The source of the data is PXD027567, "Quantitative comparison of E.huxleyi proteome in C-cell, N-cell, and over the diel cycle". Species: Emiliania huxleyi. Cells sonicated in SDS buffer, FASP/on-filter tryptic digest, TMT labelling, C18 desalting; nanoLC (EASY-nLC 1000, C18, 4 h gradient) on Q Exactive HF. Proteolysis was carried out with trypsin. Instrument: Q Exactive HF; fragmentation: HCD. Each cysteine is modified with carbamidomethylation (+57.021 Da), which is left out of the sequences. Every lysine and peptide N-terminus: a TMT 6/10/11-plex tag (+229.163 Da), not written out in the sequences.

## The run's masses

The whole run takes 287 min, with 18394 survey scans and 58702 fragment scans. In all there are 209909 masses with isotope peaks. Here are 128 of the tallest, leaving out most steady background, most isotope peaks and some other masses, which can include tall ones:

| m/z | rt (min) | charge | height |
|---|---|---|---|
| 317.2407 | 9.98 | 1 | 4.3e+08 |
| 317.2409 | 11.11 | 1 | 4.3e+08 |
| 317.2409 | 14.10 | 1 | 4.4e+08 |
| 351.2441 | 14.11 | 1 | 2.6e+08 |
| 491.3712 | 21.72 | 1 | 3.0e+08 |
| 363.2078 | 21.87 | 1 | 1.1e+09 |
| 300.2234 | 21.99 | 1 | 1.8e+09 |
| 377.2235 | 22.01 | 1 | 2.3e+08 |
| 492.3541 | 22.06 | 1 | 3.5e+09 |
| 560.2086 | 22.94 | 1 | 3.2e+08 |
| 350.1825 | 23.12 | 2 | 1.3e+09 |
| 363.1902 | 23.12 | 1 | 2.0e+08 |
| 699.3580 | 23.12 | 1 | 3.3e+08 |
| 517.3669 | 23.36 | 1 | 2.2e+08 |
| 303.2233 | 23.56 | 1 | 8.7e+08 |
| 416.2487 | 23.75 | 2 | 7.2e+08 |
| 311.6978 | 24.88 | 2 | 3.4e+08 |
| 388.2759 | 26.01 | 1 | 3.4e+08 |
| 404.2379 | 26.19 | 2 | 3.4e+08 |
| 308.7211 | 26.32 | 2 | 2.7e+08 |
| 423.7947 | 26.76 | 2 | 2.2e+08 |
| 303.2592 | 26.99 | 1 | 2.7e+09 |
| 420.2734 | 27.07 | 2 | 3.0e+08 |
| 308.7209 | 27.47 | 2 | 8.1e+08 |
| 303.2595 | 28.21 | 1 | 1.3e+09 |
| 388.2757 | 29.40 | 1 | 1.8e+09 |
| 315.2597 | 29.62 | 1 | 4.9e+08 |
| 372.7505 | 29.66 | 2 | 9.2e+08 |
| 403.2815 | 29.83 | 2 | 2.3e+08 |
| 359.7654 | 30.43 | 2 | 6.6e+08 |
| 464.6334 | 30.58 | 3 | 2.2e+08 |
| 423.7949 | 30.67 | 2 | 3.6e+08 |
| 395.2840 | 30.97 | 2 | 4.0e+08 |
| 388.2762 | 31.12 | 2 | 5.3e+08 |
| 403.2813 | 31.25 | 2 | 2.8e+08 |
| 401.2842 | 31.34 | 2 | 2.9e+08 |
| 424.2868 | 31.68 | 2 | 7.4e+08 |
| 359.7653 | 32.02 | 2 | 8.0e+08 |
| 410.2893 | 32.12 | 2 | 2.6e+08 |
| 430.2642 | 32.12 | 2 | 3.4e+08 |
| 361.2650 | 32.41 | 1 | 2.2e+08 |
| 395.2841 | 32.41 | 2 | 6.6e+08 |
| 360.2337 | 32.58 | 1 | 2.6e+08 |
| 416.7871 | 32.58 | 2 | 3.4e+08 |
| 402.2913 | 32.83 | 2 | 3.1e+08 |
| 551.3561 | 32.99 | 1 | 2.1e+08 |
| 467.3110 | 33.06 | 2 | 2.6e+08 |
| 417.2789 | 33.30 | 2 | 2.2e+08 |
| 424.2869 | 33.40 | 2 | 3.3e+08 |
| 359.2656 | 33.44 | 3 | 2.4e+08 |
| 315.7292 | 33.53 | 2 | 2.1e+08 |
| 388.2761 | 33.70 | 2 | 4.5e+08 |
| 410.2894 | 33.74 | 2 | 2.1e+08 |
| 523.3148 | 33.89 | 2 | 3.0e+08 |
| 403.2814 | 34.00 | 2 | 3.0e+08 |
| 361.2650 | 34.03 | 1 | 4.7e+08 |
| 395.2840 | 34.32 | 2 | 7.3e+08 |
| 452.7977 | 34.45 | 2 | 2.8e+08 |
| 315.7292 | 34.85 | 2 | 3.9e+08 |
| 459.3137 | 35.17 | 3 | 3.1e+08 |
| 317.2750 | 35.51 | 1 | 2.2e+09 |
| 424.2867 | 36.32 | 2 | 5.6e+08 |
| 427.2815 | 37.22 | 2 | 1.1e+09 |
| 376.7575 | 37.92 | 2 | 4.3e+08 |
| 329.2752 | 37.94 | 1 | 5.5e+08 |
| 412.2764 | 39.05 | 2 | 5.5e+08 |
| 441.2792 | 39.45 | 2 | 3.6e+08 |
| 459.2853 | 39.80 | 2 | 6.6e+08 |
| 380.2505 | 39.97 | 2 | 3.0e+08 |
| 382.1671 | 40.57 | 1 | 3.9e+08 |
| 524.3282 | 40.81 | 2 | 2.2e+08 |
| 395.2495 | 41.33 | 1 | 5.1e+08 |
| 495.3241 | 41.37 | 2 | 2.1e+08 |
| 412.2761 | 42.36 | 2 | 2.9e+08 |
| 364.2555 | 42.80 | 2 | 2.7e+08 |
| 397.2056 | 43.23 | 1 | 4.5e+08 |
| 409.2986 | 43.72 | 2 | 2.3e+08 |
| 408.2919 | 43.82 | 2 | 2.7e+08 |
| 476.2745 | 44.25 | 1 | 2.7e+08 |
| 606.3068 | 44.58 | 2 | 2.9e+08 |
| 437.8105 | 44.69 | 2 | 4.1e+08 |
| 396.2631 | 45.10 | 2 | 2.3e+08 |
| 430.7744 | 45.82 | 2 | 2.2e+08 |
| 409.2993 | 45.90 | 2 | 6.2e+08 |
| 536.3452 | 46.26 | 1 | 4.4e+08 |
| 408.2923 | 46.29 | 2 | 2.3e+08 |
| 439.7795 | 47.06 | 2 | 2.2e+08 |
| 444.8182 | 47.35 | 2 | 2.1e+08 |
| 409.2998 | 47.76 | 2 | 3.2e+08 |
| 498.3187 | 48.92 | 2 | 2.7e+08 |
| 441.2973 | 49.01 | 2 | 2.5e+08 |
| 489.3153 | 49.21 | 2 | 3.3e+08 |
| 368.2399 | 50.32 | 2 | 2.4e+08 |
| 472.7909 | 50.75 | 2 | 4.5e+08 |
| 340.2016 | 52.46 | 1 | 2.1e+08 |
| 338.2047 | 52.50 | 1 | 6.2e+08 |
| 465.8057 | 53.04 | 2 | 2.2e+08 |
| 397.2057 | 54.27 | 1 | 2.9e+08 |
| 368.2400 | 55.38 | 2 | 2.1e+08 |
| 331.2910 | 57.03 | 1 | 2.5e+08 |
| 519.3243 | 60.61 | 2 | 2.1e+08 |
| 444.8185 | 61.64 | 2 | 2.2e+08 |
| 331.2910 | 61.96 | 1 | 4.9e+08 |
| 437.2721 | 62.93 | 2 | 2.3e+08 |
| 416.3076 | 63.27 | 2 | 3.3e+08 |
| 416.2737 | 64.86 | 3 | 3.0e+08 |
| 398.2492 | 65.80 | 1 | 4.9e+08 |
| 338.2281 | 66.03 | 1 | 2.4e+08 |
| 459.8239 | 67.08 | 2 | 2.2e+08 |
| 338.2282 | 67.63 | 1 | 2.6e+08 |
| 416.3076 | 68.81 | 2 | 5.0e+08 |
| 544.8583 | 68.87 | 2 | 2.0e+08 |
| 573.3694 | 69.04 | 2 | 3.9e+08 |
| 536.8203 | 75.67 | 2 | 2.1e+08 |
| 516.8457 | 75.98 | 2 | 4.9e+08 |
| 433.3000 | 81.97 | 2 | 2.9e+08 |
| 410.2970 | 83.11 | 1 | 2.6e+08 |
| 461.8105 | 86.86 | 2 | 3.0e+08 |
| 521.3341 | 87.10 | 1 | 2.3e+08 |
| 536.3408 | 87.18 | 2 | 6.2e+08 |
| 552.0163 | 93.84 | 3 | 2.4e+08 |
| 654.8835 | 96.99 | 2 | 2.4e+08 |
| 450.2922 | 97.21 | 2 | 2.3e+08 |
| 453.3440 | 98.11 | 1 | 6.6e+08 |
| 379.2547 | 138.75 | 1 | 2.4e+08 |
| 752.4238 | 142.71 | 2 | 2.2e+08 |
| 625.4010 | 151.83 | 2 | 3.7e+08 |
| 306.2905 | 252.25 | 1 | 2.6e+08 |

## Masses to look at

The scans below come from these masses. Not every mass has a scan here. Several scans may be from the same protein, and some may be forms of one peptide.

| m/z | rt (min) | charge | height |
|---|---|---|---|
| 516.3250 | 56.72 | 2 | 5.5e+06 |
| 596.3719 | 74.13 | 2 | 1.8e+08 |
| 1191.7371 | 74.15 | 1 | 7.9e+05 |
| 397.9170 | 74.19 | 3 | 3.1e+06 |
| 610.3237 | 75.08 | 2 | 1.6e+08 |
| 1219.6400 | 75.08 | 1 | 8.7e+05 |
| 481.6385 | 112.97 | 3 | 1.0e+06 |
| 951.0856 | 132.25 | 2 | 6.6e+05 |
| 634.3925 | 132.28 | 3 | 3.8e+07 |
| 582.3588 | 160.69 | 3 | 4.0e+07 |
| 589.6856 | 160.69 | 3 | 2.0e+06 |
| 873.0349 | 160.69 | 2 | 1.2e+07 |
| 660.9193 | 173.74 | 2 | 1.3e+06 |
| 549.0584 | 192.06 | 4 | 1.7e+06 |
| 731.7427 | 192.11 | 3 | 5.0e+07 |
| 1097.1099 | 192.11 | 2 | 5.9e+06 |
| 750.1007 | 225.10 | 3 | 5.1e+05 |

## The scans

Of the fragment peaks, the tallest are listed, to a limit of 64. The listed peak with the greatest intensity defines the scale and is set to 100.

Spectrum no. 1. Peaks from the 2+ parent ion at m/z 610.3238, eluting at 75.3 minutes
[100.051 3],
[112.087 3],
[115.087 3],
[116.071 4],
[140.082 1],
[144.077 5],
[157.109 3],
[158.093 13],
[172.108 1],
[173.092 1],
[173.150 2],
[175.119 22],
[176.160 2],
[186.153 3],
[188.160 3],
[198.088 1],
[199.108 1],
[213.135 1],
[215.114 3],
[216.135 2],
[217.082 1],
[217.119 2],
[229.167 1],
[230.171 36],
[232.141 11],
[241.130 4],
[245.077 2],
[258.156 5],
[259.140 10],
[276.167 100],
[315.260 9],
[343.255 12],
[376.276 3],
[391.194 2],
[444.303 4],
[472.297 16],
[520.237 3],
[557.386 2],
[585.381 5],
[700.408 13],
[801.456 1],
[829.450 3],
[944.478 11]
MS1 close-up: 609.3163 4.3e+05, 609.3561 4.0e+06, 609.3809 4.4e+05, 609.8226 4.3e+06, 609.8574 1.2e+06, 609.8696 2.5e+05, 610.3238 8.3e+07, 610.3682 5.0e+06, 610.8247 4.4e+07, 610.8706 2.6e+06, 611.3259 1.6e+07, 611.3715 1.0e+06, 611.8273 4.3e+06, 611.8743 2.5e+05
Rank 1: LELDEDTR (prob. 0.99)
Source protein: Photosystem II extrinsic protein V (psbV, Q4G368)
Annotation: immonium R-NH3 = 112.087; y1-H2O = 157.109; y1-NH3 = 158.093; y1 = 175.119; internal DT = 217.082; intact tag = 230.171; internal DE = 245.077; y2-H2O = 258.156; y2-NH3 = 259.140; y2 = 276.167; a1 = 315.260; b1 = 343.255; y3 = 391.194; a2 = 444.303; b2 = 472.297; y4 = 520.237; a3 = 557.386; b3 = 585.381; b4 = 700.408; a5 = 801.456; b5 = 829.450; b6 = 944.478

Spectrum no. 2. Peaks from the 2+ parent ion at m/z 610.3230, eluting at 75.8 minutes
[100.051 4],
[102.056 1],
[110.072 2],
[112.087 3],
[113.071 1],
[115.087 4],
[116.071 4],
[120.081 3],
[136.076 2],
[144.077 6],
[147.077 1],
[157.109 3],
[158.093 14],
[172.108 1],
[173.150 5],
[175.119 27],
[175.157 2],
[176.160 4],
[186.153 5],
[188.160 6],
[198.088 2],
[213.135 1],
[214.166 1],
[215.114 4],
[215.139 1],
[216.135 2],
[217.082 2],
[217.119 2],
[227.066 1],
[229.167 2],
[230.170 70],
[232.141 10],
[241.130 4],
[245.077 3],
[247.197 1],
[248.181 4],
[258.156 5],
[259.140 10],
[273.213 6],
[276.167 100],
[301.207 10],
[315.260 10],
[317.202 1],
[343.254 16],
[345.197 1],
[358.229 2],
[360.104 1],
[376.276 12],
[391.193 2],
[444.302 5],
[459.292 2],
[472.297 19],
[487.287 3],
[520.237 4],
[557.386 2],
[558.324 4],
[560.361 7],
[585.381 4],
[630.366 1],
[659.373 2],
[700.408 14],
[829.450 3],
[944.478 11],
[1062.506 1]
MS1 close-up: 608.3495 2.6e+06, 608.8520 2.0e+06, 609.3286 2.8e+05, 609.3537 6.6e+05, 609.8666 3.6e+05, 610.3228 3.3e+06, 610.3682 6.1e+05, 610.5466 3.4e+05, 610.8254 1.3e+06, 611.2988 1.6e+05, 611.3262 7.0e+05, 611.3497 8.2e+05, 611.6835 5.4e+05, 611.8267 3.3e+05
The same precursor as scan 1. The peaks in common include scan 1's b3, b4, b5, b6, y1, y2, y3 and y4.
Rank 1: LELDEDTR (prob. 0.99)
Source protein: Photosystem II extrinsic protein V (psbV, Q4G368)
Annotation: immonium E = 102.056; immonium R-NH3 = 112.087; y1-H2O = 157.109; y1-NH3 = 158.093; y1 = 175.119; internal DT = 217.082; internal DE-H2O = 227.066; intact tag = 230.170; internal DE = 245.077; y2-H2O = 258.156; y2-NH3 = 259.140; y2 = 276.167; a1 = 315.260; b1 = 343.254; internal DED = 360.104; y3 = 391.193; a2 = 444.302; b2 = 472.297; y4 = 520.237; a3 = 557.386; b3 = 585.381; b4 = 700.408; b5 = 829.450; b6 = 944.478

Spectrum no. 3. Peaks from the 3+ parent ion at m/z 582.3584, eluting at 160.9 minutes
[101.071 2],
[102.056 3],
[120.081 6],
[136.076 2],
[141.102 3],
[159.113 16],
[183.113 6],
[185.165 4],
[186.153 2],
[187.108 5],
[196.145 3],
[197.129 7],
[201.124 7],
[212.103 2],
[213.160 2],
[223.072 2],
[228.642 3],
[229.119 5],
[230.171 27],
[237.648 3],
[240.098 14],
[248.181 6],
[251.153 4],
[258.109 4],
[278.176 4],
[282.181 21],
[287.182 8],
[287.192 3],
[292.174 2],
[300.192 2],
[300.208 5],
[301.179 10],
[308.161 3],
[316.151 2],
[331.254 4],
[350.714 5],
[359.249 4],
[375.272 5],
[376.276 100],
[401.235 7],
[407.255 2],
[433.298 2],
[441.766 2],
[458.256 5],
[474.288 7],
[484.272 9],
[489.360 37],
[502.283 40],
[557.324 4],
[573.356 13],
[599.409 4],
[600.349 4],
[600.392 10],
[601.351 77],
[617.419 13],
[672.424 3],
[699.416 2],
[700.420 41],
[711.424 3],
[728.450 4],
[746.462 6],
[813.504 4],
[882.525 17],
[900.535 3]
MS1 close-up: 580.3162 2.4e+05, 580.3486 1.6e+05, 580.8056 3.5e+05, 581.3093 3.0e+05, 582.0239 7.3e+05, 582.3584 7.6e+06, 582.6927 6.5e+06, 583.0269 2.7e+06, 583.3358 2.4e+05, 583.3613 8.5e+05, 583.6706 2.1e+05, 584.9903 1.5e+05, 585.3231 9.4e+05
Rank 1: GNTVVLSVEQIK (prob. 0.99)
Source protein: Photosystem II extrinsic protein V (psbV, Q4G368)
Annotation: immonium Q = 101.071; immonium E = 102.056; internal SV-CO = 159.113; internal TV-H2O = 183.113; internal VL-CO = 185.165; internal SV = 187.108; internal TV = 201.124; internal VL = 213.160; internal VE = 229.119; intact tag = 230.171; internal EQ-H2O = 240.098; internal EQ = 258.109; internal TVV-H2O = 282.181; b1 = 287.192; internal TVV = 300.192; internal SVE = 316.151; y1-NH3 = 359.249; y1 = 376.276; b2 = 401.235; a3 = 474.288; b3-H2O = 484.272; y2 = 489.360; b3 = 502.283; a4 = 573.356; y3-H2O = 599.409; y3-NH3 = 600.392; b4 = 601.351; y3 = 617.419; a5 = 672.424; b5 = 700.420; y4-H2O = 728.450; y4 = 746.462; b6 = 813.504; b7-H2O = 882.525; b7 = 900.535

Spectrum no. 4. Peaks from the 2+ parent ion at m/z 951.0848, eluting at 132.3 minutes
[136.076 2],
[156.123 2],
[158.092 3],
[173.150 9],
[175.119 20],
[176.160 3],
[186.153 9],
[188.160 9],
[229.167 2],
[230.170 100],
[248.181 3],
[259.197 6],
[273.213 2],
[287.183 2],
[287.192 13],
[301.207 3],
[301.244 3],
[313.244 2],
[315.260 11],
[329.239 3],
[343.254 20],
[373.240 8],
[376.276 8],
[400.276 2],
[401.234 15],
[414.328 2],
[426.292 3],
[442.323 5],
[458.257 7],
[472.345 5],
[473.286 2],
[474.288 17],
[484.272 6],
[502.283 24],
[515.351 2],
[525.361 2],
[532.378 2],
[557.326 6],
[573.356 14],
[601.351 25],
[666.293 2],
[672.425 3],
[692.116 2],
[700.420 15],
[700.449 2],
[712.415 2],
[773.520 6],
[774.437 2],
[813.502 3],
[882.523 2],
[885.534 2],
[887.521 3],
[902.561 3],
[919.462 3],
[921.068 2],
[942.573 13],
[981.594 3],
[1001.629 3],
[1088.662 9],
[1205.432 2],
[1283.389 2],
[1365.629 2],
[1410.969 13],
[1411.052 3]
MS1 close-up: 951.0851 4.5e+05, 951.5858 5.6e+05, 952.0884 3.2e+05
Compared with scan 3, the neutral mass is about 156.10 Da heavier. The peaks in common include that scan's b1, b2, b3, b4, b5 and b6. Moved by the same mass: that scan's y1 to 532.378 (y2 here), y3 to 773.520 (y4 here), y4 to 902.561 (y5 here).
Rank 1: GNTVVLSVEQIKR (prob. 0.99)
Source protein: Photosystem II extrinsic protein V (psbV, Q4G368)
Annotation: y1-NH3 = 158.092; y1 = 175.119; intact tag = 230.170; a1 = 259.197; b1 = 287.192; a2 = 373.240; b2 = 401.234; a3 = 474.288; b3-H2O = 484.272; b3 = 502.283; y2-NH3 = 515.351; y2 = 532.378; a4 = 573.356; b4 = 601.351; a5 = 672.425; b5 = 700.420; y10²⁺ = 700.449; y4 = 773.520; b6 = 813.502; b7-H2O = 882.523; y5-NH3 = 885.534; y5 = 902.561; precursor-NH3²⁺ = 942.573; b8-H2O = 981.594; y6 = 1001.629; y7 = 1088.662

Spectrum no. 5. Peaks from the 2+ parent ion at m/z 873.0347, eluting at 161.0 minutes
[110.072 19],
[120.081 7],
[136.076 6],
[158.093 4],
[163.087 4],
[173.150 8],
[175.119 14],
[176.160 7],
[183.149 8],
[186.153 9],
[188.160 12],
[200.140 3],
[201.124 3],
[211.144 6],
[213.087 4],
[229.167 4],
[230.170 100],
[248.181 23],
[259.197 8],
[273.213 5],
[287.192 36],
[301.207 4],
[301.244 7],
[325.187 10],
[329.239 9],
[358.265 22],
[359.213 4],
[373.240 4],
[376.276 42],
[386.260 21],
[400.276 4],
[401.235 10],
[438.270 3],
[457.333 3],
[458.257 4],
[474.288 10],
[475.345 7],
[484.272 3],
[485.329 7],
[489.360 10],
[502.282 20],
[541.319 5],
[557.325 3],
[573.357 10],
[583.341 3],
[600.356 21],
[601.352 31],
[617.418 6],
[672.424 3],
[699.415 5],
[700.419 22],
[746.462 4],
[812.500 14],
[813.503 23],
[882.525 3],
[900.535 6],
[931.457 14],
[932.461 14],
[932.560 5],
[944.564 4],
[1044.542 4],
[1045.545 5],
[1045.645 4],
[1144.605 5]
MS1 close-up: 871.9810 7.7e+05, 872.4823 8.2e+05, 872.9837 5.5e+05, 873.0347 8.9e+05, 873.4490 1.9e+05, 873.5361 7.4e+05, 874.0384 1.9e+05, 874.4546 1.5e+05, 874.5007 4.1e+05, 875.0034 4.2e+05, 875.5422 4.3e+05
The same neutral mass as scan 3, at another charge and at about the same time. Recurring here: that scan's b4, b5, b6, b7, y1, y2, y3 and y4.
Rank 1: GNTVVLSVEQIK (prob. 0.99)
Source protein: Photosystem II extrinsic protein V (psbV, Q4G368)
Annotation: intact tag = 230.170; a1 = 259.197; b1 = 287.192; y1-H2O = 358.265; a2 = 373.240; y1 = 376.276; b2 = 401.235; a3 = 474.288; b3-H2O = 484.272; y2 = 489.360; b3 = 502.282; a4 = 573.357; b4-H2O = 583.341; b4 = 601.352; y3 = 617.418; a5 = 672.424; b5 = 700.419; y4 = 746.462; b6 = 813.503; b7-H2O = 882.525; b7 = 900.535; y6 = 932.560; y7 = 1045.645

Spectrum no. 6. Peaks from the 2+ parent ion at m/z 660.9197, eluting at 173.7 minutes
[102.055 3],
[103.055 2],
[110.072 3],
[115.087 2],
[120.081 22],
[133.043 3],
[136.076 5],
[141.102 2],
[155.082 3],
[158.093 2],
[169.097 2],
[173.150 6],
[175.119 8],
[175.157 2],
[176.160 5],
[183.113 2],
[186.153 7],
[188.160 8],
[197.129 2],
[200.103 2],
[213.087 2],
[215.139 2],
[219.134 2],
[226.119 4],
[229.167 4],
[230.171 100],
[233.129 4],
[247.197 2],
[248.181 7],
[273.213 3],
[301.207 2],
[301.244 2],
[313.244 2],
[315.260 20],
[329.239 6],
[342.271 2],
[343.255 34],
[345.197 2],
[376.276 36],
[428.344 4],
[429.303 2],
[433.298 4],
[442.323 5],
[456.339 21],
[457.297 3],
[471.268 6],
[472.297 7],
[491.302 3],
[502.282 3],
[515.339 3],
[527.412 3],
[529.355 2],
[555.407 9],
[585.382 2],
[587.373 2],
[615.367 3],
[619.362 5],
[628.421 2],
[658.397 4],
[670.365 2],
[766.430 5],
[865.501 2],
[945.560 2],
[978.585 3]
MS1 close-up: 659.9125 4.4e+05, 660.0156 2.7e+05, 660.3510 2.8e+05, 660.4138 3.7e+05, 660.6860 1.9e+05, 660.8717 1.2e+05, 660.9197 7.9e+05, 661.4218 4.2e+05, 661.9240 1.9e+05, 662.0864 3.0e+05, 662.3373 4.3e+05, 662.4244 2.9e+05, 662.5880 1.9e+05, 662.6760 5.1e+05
Rank 1: LLVFGADK (prob. 0.99)
Source protein: Uncharacterized protein (EHUX00137_LOCUS24587, A0A7S3SPM8)
Annotation: immonium F = 120.081; intact tag = 230.171; a1 = 315.260; b1 = 343.255; y1 = 376.276; a2 = 428.344; b2 = 456.339; y2 = 491.302; a3 = 527.412; b3 = 555.407; y4 = 619.362; y5 = 766.430; y6 = 865.501; b7 = 945.560; y7 = 978.585

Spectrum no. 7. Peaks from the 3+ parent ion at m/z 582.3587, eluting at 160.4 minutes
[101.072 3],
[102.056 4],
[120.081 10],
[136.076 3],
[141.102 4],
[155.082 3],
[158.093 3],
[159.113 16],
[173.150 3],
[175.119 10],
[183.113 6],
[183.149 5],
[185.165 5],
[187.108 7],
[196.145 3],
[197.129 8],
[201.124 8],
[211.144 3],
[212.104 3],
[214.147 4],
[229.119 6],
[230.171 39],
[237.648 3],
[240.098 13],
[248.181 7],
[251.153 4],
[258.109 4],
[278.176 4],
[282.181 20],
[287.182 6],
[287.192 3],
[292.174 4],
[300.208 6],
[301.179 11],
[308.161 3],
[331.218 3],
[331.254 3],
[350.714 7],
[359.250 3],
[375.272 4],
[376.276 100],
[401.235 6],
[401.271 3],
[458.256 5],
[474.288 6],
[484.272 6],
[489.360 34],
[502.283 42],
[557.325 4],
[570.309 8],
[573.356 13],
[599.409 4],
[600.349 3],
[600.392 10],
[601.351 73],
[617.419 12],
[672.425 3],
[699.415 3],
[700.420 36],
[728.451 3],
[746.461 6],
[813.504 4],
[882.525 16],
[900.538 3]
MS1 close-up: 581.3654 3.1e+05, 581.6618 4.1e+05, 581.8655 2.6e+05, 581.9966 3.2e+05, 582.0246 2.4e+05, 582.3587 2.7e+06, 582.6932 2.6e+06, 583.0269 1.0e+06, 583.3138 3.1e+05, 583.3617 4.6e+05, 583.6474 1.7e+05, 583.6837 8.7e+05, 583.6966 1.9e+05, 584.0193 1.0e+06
Same neutral mass as scan 5, at another charge. Recurring here: that scan's b4, b5, b6, b7, y1, y2, y3 and y4.
Rank 1: GNTVVLSVEQIK (prob. 0.99)
Source protein: Photosystem II extrinsic protein V (psbV, Q4G368)
Annotation: immonium Q = 101.072; immonium E = 102.056; internal SV-CO = 159.113; internal TV-H2O = 183.113; internal SV = 187.108; internal TV = 201.124; internal VE = 229.119; intact tag = 230.171; internal EQ-H2O = 240.098; internal EQ = 258.109; b1 = 287.192; y1-NH3 = 359.250; y1 = 376.276; b2 = 401.235; a3 = 474.288; b3-H2O = 484.272; y2 = 489.360; b3 = 502.283; a4 = 573.356; y3-H2O = 599.409; y3-NH3 = 600.392; b4 = 601.351; y3 = 617.419; a5 = 672.425; b5 = 700.420; y4-H2O = 728.451; y4 = 746.461; b6 = 813.504; b7-H2O = 882.525; b7 = 900.538

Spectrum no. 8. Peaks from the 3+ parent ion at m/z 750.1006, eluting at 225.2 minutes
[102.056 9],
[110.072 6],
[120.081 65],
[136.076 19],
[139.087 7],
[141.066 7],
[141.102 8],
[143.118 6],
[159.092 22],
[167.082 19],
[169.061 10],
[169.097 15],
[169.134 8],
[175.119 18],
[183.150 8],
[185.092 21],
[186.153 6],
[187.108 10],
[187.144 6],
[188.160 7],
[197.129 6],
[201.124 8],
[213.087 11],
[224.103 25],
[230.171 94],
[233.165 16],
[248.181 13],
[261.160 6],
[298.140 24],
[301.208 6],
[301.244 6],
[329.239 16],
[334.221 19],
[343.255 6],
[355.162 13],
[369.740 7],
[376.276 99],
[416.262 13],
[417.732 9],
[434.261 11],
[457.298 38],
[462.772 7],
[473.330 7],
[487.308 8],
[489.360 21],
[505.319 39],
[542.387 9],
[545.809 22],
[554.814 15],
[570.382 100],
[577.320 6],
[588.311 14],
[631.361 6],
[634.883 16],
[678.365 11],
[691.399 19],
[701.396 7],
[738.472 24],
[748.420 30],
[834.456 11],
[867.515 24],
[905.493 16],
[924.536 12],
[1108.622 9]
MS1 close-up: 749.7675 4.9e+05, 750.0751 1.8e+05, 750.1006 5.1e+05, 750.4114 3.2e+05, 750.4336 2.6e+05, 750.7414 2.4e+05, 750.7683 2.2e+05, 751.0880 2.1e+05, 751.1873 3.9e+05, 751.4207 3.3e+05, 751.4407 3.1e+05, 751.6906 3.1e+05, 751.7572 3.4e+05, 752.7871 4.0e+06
Rank 1: VQLPAEGTTIFLGWEK at M+1 (prob. 0.99)
Source protein: Uncharacterized protein (EHUX00137_LOCUS24587, A0A7S3SPM8)
Annotation: immonium E = 102.056; immonium F = 120.081; internal PA-CO = 141.102; immonium W = 159.092; internal PA = 169.097; intact tag = 230.171; internal IF-CO = 233.165; internal IF = 261.160; internal PAE = 298.140; a1 = 301.244; b1 = 329.239; internal PAEG = 355.162; y1 = 376.276; b2 = 457.298; y2-H2O = 487.308; y2 = 505.319; a3 = 542.387; b3 = 570.382; y3 = 691.399; b5 = 738.472; y4 = 748.420; b6 = 867.515; b7 = 924.536; b9-H2O = 1108.622

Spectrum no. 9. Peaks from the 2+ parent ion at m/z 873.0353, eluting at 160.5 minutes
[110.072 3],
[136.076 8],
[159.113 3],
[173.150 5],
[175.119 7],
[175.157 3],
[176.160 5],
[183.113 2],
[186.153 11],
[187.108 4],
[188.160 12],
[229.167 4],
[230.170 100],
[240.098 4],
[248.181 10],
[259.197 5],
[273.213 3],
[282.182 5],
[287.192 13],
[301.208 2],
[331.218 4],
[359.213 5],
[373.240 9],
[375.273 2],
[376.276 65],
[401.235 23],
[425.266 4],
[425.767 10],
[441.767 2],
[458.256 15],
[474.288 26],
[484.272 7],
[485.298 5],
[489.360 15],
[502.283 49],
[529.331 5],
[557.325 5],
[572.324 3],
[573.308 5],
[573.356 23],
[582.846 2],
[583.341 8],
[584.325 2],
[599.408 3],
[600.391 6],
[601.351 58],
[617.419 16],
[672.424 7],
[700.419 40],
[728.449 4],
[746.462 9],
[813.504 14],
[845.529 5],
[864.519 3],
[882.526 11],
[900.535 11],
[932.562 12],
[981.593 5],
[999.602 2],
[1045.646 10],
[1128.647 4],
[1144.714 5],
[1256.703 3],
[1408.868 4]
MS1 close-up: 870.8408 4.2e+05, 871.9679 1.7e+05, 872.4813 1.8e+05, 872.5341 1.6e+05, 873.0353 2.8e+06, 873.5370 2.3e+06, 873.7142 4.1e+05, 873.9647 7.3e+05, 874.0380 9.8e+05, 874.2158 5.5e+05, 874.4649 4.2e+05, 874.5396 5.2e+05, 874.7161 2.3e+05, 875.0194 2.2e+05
The same precursor as scan 5. Shared peaks include scan 5's b6, b7, y1, y2, y3, y4, y6 and y7.
Rank 1: GNTVVLSVEQIK (prob. 0.99)
Source protein: Photosystem II extrinsic protein V (psbV, Q4G368)
Annotation: internal SV-CO = 159.113; internal SV = 187.108; intact tag = 230.170; a1 = 259.197; b1 = 287.192; a2 = 373.240; y1 = 376.276; b2 = 401.235; a3 = 474.288; b3-H2O = 484.272; y2 = 489.360; b3 = 502.283; a4 = 573.356; b4-H2O = 583.341; b4-NH3 = 584.325; y3-H2O = 599.408; y3-NH3 = 600.391; b4 = 601.351; y3 = 617.419; a5 = 672.424; b5 = 700.419; y4-H2O = 728.449; y4 = 746.462; b6 = 813.504; y5 = 845.529; precursor-NH3²⁺ = 864.519; b7-H2O = 882.526; b7 = 900.535; y6 = 932.562; b8-H2O = 981.593; b8 = 999.602; y7 = 1045.646; b9 = 1128.647; y8 = 1144.714; b10 = 1256.703

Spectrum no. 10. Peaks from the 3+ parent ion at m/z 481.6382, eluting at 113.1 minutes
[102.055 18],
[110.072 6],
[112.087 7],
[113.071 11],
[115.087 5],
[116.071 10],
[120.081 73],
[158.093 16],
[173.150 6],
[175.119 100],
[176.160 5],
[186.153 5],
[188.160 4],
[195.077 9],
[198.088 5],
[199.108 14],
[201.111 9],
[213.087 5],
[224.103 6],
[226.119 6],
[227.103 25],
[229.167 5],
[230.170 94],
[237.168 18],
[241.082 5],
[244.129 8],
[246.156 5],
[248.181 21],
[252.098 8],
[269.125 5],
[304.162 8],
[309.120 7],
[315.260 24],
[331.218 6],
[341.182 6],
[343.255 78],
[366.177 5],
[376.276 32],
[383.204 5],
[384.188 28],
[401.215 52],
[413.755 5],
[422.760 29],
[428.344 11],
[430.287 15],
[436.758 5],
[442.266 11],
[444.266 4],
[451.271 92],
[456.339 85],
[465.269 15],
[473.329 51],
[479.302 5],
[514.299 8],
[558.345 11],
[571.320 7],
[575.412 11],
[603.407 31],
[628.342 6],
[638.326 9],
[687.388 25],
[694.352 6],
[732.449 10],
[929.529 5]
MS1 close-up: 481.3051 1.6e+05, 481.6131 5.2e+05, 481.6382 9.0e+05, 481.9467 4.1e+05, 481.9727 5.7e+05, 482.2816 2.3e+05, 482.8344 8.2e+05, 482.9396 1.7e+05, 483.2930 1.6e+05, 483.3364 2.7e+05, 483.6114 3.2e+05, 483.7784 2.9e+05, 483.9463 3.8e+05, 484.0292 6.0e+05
Rank 1: TVQEVALPK (prob. 0.90)
Source protein: Uncharacterized protein (EHUX00137_LOCUS24587, A0A7S3SPM8)
Annotation: immonium E = 102.055; intact tag = 230.170; y2²⁺ = 237.168; b1 = 331.218; y1 = 376.276; b2 = 430.287; y2 = 473.329; b3 = 558.345; b4 = 687.388

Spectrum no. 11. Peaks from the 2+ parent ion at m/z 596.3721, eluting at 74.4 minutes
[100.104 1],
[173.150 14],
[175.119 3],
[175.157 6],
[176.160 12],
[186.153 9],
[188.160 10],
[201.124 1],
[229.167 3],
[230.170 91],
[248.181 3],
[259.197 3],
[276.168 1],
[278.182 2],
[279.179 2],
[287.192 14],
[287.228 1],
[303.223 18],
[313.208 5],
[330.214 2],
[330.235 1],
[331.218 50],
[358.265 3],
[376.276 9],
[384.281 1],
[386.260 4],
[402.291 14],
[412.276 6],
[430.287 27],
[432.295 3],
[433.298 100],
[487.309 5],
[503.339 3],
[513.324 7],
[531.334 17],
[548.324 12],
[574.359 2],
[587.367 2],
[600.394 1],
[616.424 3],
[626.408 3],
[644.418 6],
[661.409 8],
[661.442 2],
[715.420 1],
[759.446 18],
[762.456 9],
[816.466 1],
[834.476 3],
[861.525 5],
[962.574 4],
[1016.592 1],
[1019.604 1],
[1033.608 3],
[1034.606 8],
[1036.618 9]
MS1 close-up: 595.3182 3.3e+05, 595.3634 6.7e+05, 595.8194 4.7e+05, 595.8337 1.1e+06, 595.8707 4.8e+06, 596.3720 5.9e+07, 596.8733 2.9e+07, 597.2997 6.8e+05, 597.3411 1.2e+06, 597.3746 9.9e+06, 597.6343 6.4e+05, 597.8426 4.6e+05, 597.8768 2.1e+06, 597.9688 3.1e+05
Rank 1: TVTLDGK (prob. 0.99)
Source protein: Photosystem II extrinsic protein V (psbV, Q4G368)
Annotation: internal VT = 201.124; intact tag = 230.170; a1 = 303.223; b1 = 331.218; y1-H2O = 358.265; y1 = 376.276; a2 = 402.291; b2-H2O = 412.276; b2 = 430.287; y2 = 433.298; a3 = 503.339; b3-H2O = 513.324; b3 = 531.334; y3 = 548.324; precursor-H2O²⁺ = 587.367; a4 = 616.424; b4-H2O = 626.408; b4 = 644.418; y4 = 661.409; b5 = 759.446; y5 = 762.456; b6 = 816.466; y6 = 861.525

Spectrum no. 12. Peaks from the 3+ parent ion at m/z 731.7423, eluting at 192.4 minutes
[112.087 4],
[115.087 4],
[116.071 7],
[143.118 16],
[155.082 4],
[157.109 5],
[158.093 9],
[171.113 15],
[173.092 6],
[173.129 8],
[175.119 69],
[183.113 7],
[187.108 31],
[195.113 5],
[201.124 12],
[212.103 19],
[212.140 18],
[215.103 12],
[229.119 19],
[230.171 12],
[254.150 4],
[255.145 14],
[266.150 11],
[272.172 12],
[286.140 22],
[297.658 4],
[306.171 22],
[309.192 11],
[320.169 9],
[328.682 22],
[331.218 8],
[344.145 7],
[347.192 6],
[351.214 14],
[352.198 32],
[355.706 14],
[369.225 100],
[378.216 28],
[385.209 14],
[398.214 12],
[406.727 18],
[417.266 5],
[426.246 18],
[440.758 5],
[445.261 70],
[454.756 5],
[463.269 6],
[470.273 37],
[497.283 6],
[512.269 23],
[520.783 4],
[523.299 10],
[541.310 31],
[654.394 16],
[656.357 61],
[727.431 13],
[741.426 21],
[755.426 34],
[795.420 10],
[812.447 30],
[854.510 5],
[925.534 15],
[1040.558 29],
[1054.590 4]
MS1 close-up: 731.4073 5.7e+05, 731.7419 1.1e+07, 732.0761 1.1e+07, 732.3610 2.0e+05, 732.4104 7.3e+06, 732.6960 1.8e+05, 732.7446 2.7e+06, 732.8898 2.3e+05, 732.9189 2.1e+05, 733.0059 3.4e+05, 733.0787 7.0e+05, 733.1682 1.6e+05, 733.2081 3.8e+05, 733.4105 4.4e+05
Rank 1: TNPNVGLDVEALSLATPPR (prob. 0.99)
Source protein: Photosystem II extrinsic protein V (psbV, Q4G368)
Annotation: immonium R-NH3 = 112.087; internal GL-CO = 143.118; internal AT-H2O = 155.082; y1-H2O = 157.109; y1-NH3 = 158.093; internal GL = 171.113; internal AT = 173.092; internal LS-CO = 173.129; y1 = 175.119; internal LS-H2O = 183.113; internal DV-CO = 187.108; internal PP = 195.113; internal LS = 201.124; internal NP = 212.103; internal DV = 215.103; internal LD = 229.119; intact tag = 230.171; y2-NH3 = 255.145; y2 = 272.172; internal GLD = 286.140; b1 = 331.218; internal DVE = 344.145; y3-H2O = 351.214; y3-NH3 = 352.198; y3 = 369.225; internal VGLD = 385.209; a2 = 417.266; b2 = 445.261; y4 = 470.273; y5-H2O = 523.299; y5 = 541.310; y6 = 654.394; b4 = 656.357; a5 = 727.431; y7 = 741.426; b5 = 755.426; b6-NH3 = 795.420; b6 = 812.447; y8 = 854.510; b7 = 925.534; b8 = 1040.558; y10 = 1054.590

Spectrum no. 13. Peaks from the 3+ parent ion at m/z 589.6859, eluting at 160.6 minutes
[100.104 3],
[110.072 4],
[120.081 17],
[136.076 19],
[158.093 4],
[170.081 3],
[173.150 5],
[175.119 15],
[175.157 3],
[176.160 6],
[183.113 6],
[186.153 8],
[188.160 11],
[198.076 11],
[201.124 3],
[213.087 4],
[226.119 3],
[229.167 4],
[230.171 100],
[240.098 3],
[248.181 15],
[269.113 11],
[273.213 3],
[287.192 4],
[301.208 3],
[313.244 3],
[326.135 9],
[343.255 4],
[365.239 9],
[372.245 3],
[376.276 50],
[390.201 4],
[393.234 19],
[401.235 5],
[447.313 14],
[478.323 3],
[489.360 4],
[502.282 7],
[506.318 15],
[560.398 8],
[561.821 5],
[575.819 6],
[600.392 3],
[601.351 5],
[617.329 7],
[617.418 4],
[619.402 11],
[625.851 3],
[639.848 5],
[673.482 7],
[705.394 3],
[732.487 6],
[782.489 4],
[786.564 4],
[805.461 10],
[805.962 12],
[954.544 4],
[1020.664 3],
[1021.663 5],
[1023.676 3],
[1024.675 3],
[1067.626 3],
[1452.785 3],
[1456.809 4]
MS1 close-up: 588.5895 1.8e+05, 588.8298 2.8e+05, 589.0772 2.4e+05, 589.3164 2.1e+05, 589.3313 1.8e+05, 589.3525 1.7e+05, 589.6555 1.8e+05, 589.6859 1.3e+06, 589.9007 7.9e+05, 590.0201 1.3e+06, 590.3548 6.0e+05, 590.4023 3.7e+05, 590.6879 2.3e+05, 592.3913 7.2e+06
Against scan 9, this peptide measures about 21.98 Da heavier. Recurring here: scan 9's b1, b2, b3, b4, y1, y2 and y3. Moved by the same mass: that scan's y6 to 954.544, y7 to 1067.626.
Rank 1: GNTVVLSVEQIK, carrying a sodium ion in place of a proton (+21.982 Da) at an undetermined site (prob. 0.90)
Source protein: Photosystem II extrinsic protein V (psbV, Q4G368)
Annotation: intact tag = 230.171; b1 = 287.192; y1 = 376.276; b2 = 401.235; y2 = 489.360; b3 = 502.282; y3-NH3 = 600.392; b4 = 601.351; y3 = 617.418; y6 = 954.544; y7 = 1067.626

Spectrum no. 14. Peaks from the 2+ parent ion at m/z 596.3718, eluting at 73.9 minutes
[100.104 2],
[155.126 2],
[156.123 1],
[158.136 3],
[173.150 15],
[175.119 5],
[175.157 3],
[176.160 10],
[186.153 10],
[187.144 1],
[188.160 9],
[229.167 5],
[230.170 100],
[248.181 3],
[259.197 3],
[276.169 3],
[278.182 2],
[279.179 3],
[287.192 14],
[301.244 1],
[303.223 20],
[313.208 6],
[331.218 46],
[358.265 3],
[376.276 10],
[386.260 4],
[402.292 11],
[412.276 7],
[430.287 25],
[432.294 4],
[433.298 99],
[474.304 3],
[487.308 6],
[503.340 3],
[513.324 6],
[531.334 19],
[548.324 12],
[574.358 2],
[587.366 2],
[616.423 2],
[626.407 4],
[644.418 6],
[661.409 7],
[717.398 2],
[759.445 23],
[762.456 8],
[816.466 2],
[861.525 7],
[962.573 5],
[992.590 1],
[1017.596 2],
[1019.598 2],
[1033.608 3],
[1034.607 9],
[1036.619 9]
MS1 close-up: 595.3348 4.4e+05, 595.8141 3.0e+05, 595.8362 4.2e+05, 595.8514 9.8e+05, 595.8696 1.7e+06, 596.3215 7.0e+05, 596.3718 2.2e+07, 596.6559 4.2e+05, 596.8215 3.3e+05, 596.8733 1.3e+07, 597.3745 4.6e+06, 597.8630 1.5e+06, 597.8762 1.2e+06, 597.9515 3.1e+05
The same precursor as scan 11. The peaks in common include that scan's b5, b6, y1, y2, y3, y4, y5 and y6.
Rank 1: TVTLDGK (prob. 0.99)
Source protein: Photosystem II extrinsic protein V (psbV, Q4G368)
Annotation: intact tag = 230.170; a1 = 303.223; b1 = 331.218; y1-H2O = 358.265; y1 = 376.276; a2 = 402.292; b2-H2O = 412.276; b2 = 430.287; y2 = 433.298; a3 = 503.340; b3-H2O = 513.324; b3 = 531.334; y3 = 548.324; precursor-H2O²⁺ = 587.366; a4 = 616.423; b4-H2O = 626.407; b4 = 644.418; y4 = 661.409; b5 = 759.445; y5 = 762.456; b6 = 816.466; y6 = 861.525

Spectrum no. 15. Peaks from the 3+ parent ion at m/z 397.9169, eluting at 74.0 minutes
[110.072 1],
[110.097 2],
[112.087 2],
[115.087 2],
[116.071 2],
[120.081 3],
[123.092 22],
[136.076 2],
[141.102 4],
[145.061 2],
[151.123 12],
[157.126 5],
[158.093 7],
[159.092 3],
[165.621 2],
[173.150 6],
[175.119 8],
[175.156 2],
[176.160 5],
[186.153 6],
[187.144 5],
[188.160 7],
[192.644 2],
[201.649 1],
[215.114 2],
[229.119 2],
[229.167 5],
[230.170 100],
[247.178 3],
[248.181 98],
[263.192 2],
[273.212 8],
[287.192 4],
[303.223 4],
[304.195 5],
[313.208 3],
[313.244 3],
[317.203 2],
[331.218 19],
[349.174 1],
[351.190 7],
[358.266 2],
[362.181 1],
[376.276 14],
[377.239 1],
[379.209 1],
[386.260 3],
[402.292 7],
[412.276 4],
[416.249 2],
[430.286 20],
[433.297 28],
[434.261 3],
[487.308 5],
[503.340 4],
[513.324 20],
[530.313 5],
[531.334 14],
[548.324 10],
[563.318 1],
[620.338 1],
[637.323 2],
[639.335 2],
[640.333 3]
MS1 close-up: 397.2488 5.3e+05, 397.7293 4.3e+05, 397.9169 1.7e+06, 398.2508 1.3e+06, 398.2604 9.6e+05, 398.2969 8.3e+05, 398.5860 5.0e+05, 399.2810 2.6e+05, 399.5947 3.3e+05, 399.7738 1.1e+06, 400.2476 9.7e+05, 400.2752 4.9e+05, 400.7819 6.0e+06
The same neutral mass as scan 14, in a different charge state and at about the same time. Recurring here: that scan's b1, b2, b3, y1, y2 and y3.
Rank 1: TVTLDGK (prob. 0.99)
Source protein: Photosystem II extrinsic protein V (psbV, Q4G368)
Annotation: intact tag = 230.170; a1 = 303.223; b1 = 331.218; y1-H2O = 358.266; y1 = 376.276; a2 = 402.292; b2-H2O = 412.276; b2 = 430.286; y2 = 433.297; a3 = 503.340; b3-H2O = 513.324; y3-H2O = 530.313; b3 = 531.334; y3 = 548.324

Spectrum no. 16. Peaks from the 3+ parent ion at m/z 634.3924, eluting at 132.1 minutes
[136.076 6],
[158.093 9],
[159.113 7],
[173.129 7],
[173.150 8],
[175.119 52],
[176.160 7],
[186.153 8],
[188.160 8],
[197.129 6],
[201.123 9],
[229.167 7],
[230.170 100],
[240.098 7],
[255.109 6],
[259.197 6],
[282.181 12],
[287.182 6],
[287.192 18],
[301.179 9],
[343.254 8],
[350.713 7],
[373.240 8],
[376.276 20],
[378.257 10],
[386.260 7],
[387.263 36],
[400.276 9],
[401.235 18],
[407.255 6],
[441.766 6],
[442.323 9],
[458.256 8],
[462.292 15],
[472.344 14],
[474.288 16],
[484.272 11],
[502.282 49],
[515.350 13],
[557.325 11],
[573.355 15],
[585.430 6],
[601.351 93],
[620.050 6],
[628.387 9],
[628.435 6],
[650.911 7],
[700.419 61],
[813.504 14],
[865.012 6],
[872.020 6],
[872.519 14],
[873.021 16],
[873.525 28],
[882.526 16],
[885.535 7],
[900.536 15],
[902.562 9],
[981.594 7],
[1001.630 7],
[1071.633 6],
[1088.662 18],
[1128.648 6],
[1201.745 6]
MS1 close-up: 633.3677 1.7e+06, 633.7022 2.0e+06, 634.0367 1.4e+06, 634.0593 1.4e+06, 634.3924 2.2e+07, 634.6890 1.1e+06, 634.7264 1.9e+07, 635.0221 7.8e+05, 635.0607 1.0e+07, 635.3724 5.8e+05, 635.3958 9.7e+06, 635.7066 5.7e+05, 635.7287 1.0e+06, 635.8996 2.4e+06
The same neutral mass as scan 4, at another charge and at about the same time. The peaks in common include scan 4's b3, b4, b5, b6, y1, y5, y6 and y7.
Rank 1: GNTVVLSVEQIKR (prob. 0.99)
Source protein: Photosystem II extrinsic protein V (psbV, Q4G368)
Annotation: y1-NH3 = 158.093; internal TV-CO = 173.129; y1 = 175.119; internal TV = 201.123; intact tag = 230.170; a1 = 259.197; b1 = 287.192; a2 = 373.240; y4²⁺ = 387.263; b2 = 401.235; a3 = 474.288; b3-H2O = 484.272; b3 = 502.282; y2-NH3 = 515.350; a4 = 573.355; b4 = 601.351; precursor-H2O³⁺ = 628.387; y3-NH3 = 628.435; y9²⁺ = 650.911; b5 = 700.419; b6 = 813.504; b7-H2O = 882.526; y5-NH3 = 885.535; b7 = 900.536; y5 = 902.562; b8-H2O = 981.594; y6 = 1001.630; y7-NH3 = 1071.633; y7 = 1088.662; b9 = 1128.648; y8 = 1201.745

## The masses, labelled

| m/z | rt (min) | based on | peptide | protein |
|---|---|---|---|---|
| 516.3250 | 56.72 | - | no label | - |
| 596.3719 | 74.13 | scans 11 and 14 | TVTLDGK | psbV |
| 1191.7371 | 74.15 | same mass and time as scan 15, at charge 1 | TVTLDGK | psbV |
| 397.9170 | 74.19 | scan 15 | TVTLDGK | psbV |
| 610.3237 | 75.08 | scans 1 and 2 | LELDEDTR | psbV |
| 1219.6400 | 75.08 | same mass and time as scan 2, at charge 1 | LELDEDTR | psbV |
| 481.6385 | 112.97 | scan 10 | TVQEVALPK | Uncharacterized protein (A0A7S3SPM8) |
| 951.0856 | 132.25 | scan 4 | GNTVVLSVEQIKR | psbV |
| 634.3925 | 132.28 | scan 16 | GNTVVLSVEQIKR | psbV |
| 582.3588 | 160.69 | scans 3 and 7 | GNTVVLSVEQIK | psbV |
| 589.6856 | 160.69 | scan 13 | GNTVVLSVEQIK + a sodium ion in place of a proton (+21.982 Da) (site open) | psbV |
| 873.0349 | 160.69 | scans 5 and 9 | GNTVVLSVEQIK | psbV |
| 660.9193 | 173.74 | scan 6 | LLVFGADK | Uncharacterized protein (A0A7S3SPM8) |
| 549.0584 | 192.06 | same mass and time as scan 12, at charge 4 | TNPNVGLDVEALSLATPPR | psbV |
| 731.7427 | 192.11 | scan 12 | TNPNVGLDVEALSLATPPR | psbV |
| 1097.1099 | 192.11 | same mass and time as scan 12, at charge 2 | TNPNVGLDVEALSLATPPR | psbV |
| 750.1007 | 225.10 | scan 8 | VQLPAEGTTIFLGWEK at M+1 | Uncharacterized protein (A0A7S3SPM8) |

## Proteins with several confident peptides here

- Scans 1, 2, 3, 4, 5, 7, 9, 11, 12, 13, 14, 15 and 16: 5 peptides of Photosystem II extrinsic protein V (psbV, Q4G368). These scans cover residues 28-55 and 75-93 of its 164 residues.
- Scans 6, 8 and 10: 3 peptides of Uncharacterized protein (EHUX00137_LOCUS24587, A0A7S3SPM8). These scans cover residues 127-142, 419-427 and 532-539 of its 895 residues.